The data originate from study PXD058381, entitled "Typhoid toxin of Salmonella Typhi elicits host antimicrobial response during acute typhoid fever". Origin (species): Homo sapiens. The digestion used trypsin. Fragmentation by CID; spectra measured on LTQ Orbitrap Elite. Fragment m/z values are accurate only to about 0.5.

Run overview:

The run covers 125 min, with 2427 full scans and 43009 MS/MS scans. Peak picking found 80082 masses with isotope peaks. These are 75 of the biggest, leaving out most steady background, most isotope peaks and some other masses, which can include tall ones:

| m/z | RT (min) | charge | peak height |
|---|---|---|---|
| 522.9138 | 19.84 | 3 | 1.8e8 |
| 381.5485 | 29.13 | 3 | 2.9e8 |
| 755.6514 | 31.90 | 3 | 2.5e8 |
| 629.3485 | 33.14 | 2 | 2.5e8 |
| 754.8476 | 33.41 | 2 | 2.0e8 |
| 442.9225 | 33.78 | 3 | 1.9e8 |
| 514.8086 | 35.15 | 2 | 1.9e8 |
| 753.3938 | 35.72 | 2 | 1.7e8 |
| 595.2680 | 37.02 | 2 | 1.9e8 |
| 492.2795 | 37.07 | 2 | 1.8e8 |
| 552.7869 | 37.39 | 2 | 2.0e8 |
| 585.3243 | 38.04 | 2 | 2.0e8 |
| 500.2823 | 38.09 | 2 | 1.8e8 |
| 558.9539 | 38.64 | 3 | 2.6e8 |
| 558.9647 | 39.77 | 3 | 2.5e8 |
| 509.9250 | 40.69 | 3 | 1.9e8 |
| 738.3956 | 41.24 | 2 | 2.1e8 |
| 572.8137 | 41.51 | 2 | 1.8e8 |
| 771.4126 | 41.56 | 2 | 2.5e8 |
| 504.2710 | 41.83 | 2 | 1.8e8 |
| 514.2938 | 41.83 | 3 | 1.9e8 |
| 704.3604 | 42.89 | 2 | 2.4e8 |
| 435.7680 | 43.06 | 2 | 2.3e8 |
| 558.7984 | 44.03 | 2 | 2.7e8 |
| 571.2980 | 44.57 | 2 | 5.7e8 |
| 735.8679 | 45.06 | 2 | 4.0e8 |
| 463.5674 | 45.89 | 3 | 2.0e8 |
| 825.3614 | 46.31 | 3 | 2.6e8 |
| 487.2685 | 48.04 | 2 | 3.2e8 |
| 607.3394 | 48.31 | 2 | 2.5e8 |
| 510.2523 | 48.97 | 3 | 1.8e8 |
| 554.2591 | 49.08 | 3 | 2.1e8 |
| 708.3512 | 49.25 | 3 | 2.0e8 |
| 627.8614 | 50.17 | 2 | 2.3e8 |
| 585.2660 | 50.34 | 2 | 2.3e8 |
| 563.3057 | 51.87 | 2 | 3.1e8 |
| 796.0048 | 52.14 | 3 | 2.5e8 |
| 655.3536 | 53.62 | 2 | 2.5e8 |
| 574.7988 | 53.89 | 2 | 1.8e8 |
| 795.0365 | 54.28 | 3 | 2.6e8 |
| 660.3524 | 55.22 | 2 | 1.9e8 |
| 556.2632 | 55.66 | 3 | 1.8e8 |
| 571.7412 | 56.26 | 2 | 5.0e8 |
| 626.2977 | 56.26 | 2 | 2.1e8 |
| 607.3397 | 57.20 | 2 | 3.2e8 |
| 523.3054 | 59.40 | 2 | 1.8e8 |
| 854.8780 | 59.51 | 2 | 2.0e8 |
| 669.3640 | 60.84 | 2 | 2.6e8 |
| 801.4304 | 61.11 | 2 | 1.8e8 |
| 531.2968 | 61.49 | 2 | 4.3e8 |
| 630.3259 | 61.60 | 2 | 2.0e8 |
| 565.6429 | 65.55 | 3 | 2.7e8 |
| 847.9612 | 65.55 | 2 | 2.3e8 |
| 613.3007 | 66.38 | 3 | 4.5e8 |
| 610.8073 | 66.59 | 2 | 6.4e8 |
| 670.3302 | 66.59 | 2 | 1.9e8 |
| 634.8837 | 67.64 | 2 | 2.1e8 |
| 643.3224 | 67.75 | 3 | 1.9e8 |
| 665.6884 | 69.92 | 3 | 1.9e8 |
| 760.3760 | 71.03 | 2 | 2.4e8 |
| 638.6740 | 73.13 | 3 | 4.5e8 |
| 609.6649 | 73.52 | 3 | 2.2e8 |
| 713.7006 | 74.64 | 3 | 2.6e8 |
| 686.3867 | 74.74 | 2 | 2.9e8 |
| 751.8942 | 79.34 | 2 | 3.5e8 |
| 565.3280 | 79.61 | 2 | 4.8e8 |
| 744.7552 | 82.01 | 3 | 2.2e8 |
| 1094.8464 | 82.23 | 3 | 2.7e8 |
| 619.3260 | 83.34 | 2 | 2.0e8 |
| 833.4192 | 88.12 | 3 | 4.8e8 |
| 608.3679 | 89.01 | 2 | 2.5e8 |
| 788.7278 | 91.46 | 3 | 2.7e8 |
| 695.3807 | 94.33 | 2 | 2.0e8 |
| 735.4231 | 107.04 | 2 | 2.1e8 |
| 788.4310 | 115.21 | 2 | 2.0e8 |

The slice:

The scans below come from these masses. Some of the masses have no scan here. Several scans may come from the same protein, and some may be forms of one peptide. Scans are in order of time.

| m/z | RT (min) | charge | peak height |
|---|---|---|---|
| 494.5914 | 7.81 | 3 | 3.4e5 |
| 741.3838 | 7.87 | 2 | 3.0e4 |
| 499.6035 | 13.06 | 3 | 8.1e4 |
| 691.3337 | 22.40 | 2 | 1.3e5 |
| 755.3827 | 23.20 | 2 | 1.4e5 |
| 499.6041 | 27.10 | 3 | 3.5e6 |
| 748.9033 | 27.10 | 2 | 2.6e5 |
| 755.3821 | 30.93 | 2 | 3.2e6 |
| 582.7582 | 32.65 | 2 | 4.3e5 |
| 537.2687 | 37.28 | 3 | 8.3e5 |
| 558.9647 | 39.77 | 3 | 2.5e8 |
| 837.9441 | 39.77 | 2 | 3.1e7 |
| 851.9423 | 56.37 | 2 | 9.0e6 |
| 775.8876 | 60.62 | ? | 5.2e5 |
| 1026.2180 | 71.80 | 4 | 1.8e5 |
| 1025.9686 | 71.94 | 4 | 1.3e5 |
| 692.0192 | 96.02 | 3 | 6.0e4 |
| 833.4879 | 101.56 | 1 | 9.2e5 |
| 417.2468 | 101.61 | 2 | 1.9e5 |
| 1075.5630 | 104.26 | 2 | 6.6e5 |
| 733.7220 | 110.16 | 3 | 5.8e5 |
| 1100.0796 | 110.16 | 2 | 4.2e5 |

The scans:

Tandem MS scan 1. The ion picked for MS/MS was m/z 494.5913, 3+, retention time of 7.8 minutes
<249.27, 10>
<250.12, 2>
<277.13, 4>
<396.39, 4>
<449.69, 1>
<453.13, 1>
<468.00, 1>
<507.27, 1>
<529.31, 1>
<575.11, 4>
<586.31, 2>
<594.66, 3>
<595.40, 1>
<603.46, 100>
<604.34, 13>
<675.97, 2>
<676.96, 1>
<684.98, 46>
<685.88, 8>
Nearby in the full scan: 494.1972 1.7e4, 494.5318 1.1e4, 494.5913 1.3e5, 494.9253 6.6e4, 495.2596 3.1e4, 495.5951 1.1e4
Peak assignments: y_7^2+ 396.39, y_10^2+ +NQD 575.11, y_12^2+ +YG 684.98, b_2 +IY 277.13, a_2 249.27, y_5 or y_11^2+ 603.46
Likeliest peptide: IYGNQDTSSQLKK (fairly confident)

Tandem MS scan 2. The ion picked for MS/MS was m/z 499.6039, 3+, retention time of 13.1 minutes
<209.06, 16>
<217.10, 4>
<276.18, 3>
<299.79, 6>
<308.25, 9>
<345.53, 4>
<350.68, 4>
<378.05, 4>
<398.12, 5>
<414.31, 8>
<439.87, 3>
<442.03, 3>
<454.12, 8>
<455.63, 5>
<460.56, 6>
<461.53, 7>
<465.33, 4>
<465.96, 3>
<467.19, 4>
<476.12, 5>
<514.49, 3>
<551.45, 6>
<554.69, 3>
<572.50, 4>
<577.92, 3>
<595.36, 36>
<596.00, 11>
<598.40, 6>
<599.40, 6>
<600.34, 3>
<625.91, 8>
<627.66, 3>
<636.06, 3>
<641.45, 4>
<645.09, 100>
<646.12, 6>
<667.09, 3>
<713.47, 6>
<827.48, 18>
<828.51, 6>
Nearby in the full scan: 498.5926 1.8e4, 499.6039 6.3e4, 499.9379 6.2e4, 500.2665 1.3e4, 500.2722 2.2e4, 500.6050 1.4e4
Peak assignments: y_7 827.48, y_10^2+ +SFK 595.36, y_11^2+ +V 645.09, b_2 +AH 209.06, b_3 +V 308.25, y_7^2+ or y_3-NH3 414.31, y_7 iso1 828.51
Likeliest peptide: AHVSFKPT(fo)VAQQR (doubtful)

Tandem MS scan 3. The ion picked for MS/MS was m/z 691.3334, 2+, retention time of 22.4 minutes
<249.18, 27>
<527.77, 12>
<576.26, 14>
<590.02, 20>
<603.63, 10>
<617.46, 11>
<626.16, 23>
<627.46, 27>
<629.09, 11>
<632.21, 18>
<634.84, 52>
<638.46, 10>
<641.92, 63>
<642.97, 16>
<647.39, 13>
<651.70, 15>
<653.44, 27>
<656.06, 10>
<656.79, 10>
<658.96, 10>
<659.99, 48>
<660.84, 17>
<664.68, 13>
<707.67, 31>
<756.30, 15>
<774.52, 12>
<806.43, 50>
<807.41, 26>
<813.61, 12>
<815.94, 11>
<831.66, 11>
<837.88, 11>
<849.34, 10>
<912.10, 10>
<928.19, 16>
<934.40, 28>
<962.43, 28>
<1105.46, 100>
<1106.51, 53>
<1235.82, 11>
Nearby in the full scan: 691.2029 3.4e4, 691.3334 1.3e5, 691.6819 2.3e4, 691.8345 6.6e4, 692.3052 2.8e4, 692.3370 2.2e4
Peak assignments: y_7 806.43, y_8 +Q 934.40, y_10 +GN 1105.46, y_11^2+ +Y 634.84, b_5 576.26, a_2 249.18, y_7 iso1 807.41, y_10 iso1 1106.51
Likeliest peptide: IYGNQDTS(fo)SQLK (tentative); alternatively IYGNQDTSS(fo)QLK (tentative)
The site of the modification is ambiguous.

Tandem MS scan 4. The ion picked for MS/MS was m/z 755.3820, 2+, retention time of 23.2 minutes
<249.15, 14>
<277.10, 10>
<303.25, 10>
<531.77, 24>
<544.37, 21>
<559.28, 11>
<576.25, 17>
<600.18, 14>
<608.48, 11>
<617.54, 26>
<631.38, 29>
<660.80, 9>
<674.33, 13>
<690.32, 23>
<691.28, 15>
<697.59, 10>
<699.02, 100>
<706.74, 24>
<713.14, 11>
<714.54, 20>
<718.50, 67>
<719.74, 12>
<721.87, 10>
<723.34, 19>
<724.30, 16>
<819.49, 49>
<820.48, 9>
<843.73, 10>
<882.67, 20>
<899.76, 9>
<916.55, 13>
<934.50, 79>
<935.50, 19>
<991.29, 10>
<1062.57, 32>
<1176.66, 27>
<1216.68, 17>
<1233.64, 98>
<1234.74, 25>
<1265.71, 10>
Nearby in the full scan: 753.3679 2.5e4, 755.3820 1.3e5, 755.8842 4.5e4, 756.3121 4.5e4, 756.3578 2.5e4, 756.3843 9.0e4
Peak assignments: y_2 +K(fo)K 303.25, y_4 +QL 544.37, y_5 +S 631.38, y_6 +S 718.50, y_7 +T 819.49, y_8 +D 934.50, y_9 +Q 1062.57, y_9^2+ 531.77, y_10 +N 1176.66, y_11 +G 1233.64, y_11^2+ 617.54, y_12^2+ +Y 699.02, b_2 +IY 277.10, b_5 +GNQ 576.25, y_8-H2O 916.55, y_11-NH3 1216.68, y_11-H2O^2+ 608.48, b_5-NH3 559.28, b_6-NH3 674.33, a_2 249.15, y_7 iso1 820.48, y_8 iso1 935.50, y_11 iso1 1234.74
Likeliest peptide: IYGNQDTSSQLK(fo)K (leaning); alternatively IYGNQDTSS(fo)QLKK (doubtful)
The site of the modification is ambiguous.

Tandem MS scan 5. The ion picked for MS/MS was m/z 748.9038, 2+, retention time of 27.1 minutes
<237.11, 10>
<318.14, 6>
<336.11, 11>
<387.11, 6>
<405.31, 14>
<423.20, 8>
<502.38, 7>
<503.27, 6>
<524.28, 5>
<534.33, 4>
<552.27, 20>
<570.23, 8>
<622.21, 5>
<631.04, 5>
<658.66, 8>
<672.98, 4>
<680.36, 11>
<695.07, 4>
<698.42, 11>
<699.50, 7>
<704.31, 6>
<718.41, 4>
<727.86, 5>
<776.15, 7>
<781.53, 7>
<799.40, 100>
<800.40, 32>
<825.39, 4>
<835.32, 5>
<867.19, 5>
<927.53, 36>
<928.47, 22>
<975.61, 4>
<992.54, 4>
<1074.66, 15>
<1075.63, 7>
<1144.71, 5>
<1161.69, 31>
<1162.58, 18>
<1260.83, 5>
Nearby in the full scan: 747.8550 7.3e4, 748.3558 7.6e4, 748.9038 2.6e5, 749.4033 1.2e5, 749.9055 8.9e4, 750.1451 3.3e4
Peak assignments: y_4 502.38, y_7 +PTV 799.40, y_8 +K 927.53, y_9 +F 1074.66, y_10 +S 1161.69, y_11 +V 1260.83, y_11^2+ 631.04, b_2 +(fo)-AH 237.11, b_3 +V 336.11, b_4 +S 423.20, b_5 +F 570.23, b_6 +K 698.42, y_7-H2O 781.53, y_10-NH3 1144.71, b_3-H2O 318.14, b_4-H2O 405.31, b_5-H2O 552.27, b_6-H2O 680.36, y_7 iso1 800.40, y_8 iso1 928.47, y_9 iso1 1075.63, y_10 iso1 1162.58
Likeliest peptide: (fo)-AHVSFKPTVAQQR (fairly confident)

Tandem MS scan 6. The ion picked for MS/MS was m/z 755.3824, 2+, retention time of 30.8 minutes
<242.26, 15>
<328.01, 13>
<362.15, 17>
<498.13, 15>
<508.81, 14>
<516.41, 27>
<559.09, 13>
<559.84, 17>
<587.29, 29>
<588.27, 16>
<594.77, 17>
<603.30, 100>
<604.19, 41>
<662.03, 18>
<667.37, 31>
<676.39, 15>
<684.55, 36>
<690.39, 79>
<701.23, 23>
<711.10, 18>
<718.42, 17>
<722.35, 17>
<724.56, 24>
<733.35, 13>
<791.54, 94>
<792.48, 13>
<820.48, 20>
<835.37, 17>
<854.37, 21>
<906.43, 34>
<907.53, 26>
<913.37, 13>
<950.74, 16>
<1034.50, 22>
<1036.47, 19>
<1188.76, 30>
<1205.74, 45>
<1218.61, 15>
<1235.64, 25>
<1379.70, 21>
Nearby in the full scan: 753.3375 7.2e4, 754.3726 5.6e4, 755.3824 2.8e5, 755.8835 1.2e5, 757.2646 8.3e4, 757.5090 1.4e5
Peak assignments: y_4 516.41, y_5 +S 603.30, y_6 +S 690.39, y_7 +T 791.54, y_8 +D 906.43, y_9 +Q 1034.50, y_11 +GN 1205.74, b_3 +(fo)-IYG 362.15, b_7 820.48, b_11 1235.64, y_9-H2O^2+ 508.81, b_5-NH3 587.29, b_6-H2O 701.23, b_11-NH3 1218.61, y_7 iso1 792.48
Likeliest peptide: (fo)-IYGNQDTSSQLKK (fairly confident)

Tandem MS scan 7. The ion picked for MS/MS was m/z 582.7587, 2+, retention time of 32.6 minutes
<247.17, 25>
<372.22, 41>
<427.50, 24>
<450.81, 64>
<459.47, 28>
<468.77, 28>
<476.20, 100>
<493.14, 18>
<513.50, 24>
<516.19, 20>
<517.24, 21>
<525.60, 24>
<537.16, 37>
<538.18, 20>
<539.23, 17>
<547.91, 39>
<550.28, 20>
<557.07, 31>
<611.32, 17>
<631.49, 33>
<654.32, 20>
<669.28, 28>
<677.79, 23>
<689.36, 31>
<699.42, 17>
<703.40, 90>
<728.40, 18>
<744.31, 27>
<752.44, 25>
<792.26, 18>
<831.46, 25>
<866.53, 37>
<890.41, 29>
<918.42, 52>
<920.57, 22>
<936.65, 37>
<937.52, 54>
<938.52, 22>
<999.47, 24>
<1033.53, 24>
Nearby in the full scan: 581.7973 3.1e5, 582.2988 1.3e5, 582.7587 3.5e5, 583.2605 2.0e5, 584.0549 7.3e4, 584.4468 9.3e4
Peak assignments: y_3 +WDR 476.20, y_5 +QV 703.40, y_6 +Q 831.46, y_7 +S 918.42, y_8 +D 1033.53, y_8^2+ 517.24, b_2 +MD 247.17, b_6 689.36
Likeliest peptide: MDSQQVWDR (confident)

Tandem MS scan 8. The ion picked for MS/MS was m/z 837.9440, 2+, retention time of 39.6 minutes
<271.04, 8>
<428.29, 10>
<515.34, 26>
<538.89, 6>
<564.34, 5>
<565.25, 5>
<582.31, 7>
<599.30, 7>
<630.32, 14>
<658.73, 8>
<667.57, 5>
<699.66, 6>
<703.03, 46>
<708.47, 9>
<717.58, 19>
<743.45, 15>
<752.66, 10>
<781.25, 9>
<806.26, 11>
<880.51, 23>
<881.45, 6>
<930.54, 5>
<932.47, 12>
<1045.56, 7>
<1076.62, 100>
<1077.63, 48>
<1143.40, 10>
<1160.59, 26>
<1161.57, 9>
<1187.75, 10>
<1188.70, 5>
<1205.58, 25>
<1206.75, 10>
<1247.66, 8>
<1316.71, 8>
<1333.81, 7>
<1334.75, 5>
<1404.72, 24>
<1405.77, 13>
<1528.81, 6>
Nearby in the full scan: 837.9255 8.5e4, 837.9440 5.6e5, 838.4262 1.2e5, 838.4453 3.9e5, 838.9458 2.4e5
Peak assignments: y_4 428.29, y_5 +S 515.34, y_6 +D 630.32, y_7 +L 743.45, y_8 +H 880.51, y_10 +PV 1076.62, y_10^2+ 538.89, y_11 +E 1205.58, y_12 +Q 1333.81, y_12^2+ 667.57, y_13 +A 1404.72, y_13^2+ 703.03, y_14^2+ +V 752.66, y_15^2+ +G 781.25, b_3 +NGV 271.04, b_6 +AQE 599.30, b_9 +PVH 932.47, b_10 +L 1045.56, b_11 +D 1160.59, b_12 +S 1247.66, b_14^2+ +PA 708.47, b_15 +I 1528.81, y_11-H2O 1187.75, b_6-NH3 582.31, y_12-NH3 or a_13 1316.71, y_8 iso1 881.45, y_10 iso1 1077.63, b_11 iso1 1161.57, y_11 iso1 1206.75, y_12 iso1 1334.75, y_13 iso1 1405.77
Likeliest peptide: NGVAQEPVHLDSPAIK (confident)

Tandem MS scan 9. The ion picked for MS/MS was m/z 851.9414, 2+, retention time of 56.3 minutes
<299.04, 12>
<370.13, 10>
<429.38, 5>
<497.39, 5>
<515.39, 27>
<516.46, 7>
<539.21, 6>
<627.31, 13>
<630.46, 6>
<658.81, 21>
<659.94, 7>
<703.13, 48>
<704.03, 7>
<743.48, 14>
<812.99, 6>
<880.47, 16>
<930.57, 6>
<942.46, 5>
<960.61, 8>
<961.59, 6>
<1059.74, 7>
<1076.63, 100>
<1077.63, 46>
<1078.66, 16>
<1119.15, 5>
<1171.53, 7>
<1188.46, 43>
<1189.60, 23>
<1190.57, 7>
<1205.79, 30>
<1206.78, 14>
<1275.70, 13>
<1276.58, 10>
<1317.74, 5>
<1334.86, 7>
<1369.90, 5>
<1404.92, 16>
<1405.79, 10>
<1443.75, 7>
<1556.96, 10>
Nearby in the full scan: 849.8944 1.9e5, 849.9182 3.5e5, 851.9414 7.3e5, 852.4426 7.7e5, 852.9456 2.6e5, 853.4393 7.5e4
Relative to scan 8, this peptide measures about 27.99 Da heavier. Recurring here: scan 8's y_6, y_7, y_8, y_10, y_10^2+, y_11, y_13 and y_13^2+. Shifted by that mass: scan 8's b_3 to 299.04, b_6 to 627.31, b_9 to 960.61, b_11 to 1188.46, b_12 to 1275.70.
Peak assignments: y_5 515.39, y_6 +D 630.46, y_7 +L 743.48, y_8 +H 880.47, y_10 +PV 1076.63, y_10^2+ 539.21, y_11 +E 1205.79, y_13 +AQ 1404.92, y_13^2+ 703.13, b_3 +(fo)-NGV 299.04, b_4 +A 370.13, b_6 +QE 627.31, b_9 +PVH 960.61, b_11 +LD 1188.46, b_12 +S 1275.70, b_14 +PA 1443.75, b_15 +I 1556.96, y_5-H2O 497.39, y_10-NH3 1059.74, b_9-H2O 942.46, b_11-NH3 1171.53, y_5 iso1 516.46, y_10 iso1 1077.63, b_11 iso1 1189.60, y_11 iso1 1206.78, b_12 iso1 1276.58, y_13 iso1 1405.79
Likeliest peptide: (fo)-NGVAQEPVHLDSPAIK (fairly confident)

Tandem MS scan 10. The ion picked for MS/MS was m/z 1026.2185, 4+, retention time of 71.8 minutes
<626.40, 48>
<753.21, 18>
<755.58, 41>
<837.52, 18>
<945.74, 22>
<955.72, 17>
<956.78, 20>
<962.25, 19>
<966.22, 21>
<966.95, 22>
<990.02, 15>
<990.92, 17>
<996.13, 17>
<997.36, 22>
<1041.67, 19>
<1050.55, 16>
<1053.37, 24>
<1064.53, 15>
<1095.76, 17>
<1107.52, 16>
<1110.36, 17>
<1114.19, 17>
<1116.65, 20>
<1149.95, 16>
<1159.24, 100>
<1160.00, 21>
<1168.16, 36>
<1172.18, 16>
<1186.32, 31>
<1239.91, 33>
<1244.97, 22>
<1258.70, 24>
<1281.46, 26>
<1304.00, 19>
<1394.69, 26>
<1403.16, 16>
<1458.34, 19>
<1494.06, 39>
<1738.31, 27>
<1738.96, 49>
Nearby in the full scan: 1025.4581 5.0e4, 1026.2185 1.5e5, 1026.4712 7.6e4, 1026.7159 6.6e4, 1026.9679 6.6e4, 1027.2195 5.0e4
Peak assignments: y_5 626.40, y_6 +E 755.58, y_8 +SL 955.72, y_10 +AC(cam) 1186.32, y_16^2+ 962.25, y_19^2+ +GLP 1095.76, y_21^2+ +C(cam)Q 1239.91, y_22^2+ +Q 1304.00, y_30^2+ 1738.96, b_10 1053.37, b_13 +LLD 1394.69, b_17^2+ 956.78, b_19^2+ +GL 1041.67, b_21^2+ +PR 1168.16, b_23^2+ +PE 1281.46, b_26^2+ +PQE 1458.34, b_27^2+ +A 1494.06, b_31^2+ 1738.31, b_33^3+ +PC(cam) 1244.97
Likeliest peptide: AHGEDDGEEILLDTQC(cam)QGLPRPEPQEAC(cam)SLEPC(cam)PPR via the M+1 peak (fairly confident)

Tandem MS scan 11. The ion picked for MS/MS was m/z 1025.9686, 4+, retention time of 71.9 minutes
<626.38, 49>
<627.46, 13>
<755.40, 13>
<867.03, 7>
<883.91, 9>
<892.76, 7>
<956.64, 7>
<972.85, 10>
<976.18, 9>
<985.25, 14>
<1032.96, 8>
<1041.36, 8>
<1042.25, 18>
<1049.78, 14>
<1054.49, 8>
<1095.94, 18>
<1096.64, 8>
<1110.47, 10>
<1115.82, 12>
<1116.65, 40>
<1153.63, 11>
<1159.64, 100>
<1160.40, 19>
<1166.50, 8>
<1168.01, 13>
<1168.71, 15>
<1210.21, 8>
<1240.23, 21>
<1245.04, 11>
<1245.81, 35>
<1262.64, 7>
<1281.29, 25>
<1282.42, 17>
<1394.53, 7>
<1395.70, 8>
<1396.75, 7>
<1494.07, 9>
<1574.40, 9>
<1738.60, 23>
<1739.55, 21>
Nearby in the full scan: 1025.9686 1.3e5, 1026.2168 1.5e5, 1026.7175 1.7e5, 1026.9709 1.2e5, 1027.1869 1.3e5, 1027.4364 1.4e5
Peak assignments: y_5 626.38, y_6 +E 755.40, y_19^2+ 1095.94, b_11 1166.50, b_13 +LD 1394.53, b_16^2+ +TQC(cam) 892.76, b_17^2+ +Q 956.64, b_18^2+ +G 985.25, b_19^2+ +L 1041.36, b_21^2+ +PR 1168.01, b_23^2+ +PE 1281.29, b_26^3+ +PQE 972.85, b_27^2+ +A 1494.07, b_28^3+ +C(cam) 1049.78, b_30^3+ +SL 1116.65, b_31^2+ +E 1738.60, b_33^3+ +PC(cam) 1245.04, b_12-NH3 1262.64, b_18-H2O^2+ 976.18, y_5 iso1 627.46, b_13 iso1 1395.70
Likeliest peptide: AHGEDDGEEILLDTQC(cam)QGLPRPEPQEAC(cam)SLEPC(cam)PPR (fairly confident)

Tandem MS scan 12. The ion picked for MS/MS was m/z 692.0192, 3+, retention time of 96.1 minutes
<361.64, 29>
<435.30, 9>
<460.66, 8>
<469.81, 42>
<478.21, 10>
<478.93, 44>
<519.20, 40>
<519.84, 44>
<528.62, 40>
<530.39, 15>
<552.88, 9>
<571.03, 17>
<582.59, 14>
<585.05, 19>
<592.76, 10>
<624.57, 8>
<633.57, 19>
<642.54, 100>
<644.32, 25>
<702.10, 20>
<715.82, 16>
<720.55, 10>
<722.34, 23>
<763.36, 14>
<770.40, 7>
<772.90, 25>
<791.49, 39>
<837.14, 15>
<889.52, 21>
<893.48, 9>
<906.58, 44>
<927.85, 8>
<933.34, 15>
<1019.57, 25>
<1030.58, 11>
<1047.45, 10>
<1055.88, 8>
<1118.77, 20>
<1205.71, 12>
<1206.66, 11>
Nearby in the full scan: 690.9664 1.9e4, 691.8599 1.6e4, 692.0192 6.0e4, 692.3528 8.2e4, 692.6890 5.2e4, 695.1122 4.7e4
Peak assignments: y_4 530.39, y_5 +N 644.32, y_6 +F 791.49, y_7 +D 906.58, y_8 +I 1019.57, y_9 +V 1118.77, y_10 +S 1205.71, b_6 722.34, b_6^2+ 361.64, b_7^2+ +F 435.30, b_8^2+ +S 478.93, b_9^2+ +V 528.62, b_10^2+ +I 585.05, b_11^2+ +D 642.54, b_12^2+ +F 715.82, b_13^2+ +N 772.90, b_14^2+ +Q 837.14, y_7-NH3 889.52, b_8-H2O^2+ 469.81, b_11-H2O^2+ 633.57, y_10 iso1 1206.66
Likeliest peptide: LRAEDHFSVIDFNQNIR (confident)

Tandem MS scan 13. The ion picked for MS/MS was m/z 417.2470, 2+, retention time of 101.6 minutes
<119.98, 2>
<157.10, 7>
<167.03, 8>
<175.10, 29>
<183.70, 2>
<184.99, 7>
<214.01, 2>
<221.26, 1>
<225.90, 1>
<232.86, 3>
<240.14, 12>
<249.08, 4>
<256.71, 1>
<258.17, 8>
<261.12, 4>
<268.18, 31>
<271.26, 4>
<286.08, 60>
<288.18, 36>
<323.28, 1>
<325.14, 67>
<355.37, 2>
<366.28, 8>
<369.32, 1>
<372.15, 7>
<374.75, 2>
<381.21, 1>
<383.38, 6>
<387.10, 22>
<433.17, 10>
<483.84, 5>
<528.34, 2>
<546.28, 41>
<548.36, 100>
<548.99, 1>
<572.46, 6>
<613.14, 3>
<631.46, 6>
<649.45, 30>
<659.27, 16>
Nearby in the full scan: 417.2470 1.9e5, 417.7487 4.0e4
Peak assignments: y_1 +R 175.10, y_2 +L 288.18, y_4 +FL 548.36, y_5 +T 649.45, y_5^2+ 325.14, b_2 +(fo)-GV 184.99, b_3 +T 286.08, b_4 +F 433.17, b_5 +L 546.28, b_6 +L 659.27, b_2-H2O 167.03, b_3-H2O 268.18, b_5-H2O 528.34, a_3 258.17
Likeliest peptide: (fo)-GVTFLLR (fairly confident)

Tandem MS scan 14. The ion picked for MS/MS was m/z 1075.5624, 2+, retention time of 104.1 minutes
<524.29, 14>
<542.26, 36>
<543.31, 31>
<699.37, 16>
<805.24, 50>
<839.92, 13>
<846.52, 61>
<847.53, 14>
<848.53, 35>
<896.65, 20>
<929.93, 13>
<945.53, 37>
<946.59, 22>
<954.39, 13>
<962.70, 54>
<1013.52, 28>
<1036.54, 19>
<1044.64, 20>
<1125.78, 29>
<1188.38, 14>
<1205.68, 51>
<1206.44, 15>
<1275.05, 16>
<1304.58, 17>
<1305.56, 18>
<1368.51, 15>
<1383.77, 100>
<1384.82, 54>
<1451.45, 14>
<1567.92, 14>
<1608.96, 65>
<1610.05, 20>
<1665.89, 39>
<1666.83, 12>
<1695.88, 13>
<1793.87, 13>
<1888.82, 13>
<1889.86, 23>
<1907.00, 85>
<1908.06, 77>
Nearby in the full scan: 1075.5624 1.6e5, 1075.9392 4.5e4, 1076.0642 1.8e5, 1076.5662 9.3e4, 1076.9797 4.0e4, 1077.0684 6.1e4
Peak assignments: y_6 699.37, y_7 +F 846.52, y_8 +V 945.53, y_9 +V 1044.64, y_12 +PQN 1383.77, y_14 +PQ 1608.96, y_14^2+ 805.24, y_15 +S 1695.88, y_15^2+ 848.53, y_17^2+ +NN 962.70, b_5 542.26, b_11 1205.68, b_12 +V 1304.58, b_15 +FDV 1665.89, b_16 +Q 1793.87, b_17 +I 1907.00, y_16-H2O^2+ 896.65, b_5-H2O 524.29, y_7 iso1 847.53, y_8 iso1 946.59, y_12 iso1 1384.82, y_14 iso1 1610.05, b_15 iso1 1666.83, b_17 iso1 1908.06
Likeliest peptide: (fo)-VVNNSPQPQNVVFDVQIPK (leaning)

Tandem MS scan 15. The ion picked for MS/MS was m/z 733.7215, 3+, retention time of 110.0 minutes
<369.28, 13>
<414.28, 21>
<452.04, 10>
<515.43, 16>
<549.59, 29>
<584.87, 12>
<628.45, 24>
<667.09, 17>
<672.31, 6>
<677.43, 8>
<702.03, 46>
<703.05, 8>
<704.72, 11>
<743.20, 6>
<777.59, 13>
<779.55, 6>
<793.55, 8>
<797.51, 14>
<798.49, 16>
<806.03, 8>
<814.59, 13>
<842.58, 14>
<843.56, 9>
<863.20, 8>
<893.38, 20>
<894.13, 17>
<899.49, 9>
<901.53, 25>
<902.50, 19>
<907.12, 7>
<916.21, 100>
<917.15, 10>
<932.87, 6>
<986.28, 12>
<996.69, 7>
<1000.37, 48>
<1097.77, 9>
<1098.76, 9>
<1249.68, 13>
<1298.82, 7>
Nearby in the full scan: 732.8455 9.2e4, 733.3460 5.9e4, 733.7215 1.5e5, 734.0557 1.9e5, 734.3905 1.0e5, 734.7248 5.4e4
Peak assignments: y_4 414.28, y_5 +T 515.43, y_6 +I 628.45, y_7 +W 814.59, y_8 +S 901.53, y_10 +PV 1097.77, y_10^2+ 549.59, y_11^2+ +A 584.87, y_13^2+ +SM(ox) 702.03, y_16^2+ +PW(diox)L 916.21, y_18^2+ +PA 1000.37, b_4 369.28, b_7 +PW(diox)L 797.51, b_16^2+ 893.38, y_16-H2O^2+ 907.12, b_7-H2O 779.55, b_14-H2O^2+ 777.59, b_17-H2O^2+ 932.87, y_8 iso1 902.50
Likeliest peptide: SLPAPW(diox)LSM(ox)APVSWITPGLK (fairly confident)

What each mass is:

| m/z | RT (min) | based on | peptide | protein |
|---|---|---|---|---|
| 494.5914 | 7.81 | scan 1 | IYGNQDTSSQLKK | ITIH2 |
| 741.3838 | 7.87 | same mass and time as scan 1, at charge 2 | IYGNQDTSSQLKK | ITIH2 |
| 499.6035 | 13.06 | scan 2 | AHVSFKPT(fo)VAQQR (only a guess) | ITIH2, if the peptide is right |
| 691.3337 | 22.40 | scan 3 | IYGNQDTS(fo)SQLK (site uncertain) | ITIH2 |
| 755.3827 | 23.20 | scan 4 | IYGNQDTSSQLK(fo)K (uncertain) | ITIH2, if the peptide is right |
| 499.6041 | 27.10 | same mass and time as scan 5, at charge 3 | (fo)-AHVSFKPTVAQQR | ITIH2 |
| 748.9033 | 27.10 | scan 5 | (fo)-AHVSFKPTVAQQR | ITIH2 |
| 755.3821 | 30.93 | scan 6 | (fo)-IYGNQDTSSQLKK | ITIH2 |
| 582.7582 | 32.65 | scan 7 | MDSQQVWDR | ADAMTS13 |
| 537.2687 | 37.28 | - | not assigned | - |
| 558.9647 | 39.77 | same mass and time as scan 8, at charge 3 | NGVAQEPVHLDSPAIK | A1BG |
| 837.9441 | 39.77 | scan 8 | NGVAQEPVHLDSPAIK | A1BG |
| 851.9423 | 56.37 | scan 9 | (fo)-NGVAQEPVHLDSPAIK | A1BG |
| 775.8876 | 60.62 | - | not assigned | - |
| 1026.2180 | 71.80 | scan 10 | AHGEDDGEEILLDTQC(cam)QGLPRPEPQEAC(cam)SLEPC(cam)PPR via the M+1 peak | ADAMTS13 |
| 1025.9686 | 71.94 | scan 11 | AHGEDDGEEILLDTQC(cam)QGLPRPEPQEAC(cam)SLEPC(cam)PPR | ADAMTS13 |
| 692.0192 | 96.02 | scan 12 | LRAEDHFSVIDFNQNIR | ITIH2 |
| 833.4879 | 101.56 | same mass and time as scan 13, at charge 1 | (fo)-GVTFLLR | A1BG |
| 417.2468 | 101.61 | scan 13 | (fo)-GVTFLLR | A1BG |
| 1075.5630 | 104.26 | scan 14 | (fo)-VVNNSPQPQNVVFDVQIPK (uncertain) | ITIH2, if the peptide is right |
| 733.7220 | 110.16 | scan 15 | SLPAPW(diox)LSM(ox)APVSWITPGLK | A1BG |
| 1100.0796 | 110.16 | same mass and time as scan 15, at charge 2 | SLPAPW(diox)LSM(ox)APVSWITPGLK | A1BG |

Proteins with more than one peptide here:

- Scans 1, 3, 5, 6 and 12: 4 peptides of Inter-alpha-trypsin inhibitor heavy chain H2 (ITIH2, P19823). These scans cover residues 247-259, 340-356 and 476-488 of its 946 residues. Scans 2, 4 and 14 may belong here too.
- Scans 7, 10 and 11: 2 peptides of A disintegrin and metalloproteinase with thrombospondin motifs 13 (ADAMTS13, Q76LX8). These scans cover residues 536-544 and 980-1015 of its 1427 residues.
- Scans 8, 9, 13 and 15: 3 peptides of Alpha-1B-glycoprotein (A1BG, P04217). These scans cover residues 63-78, 115-134 and 145-151 of its 495 residues.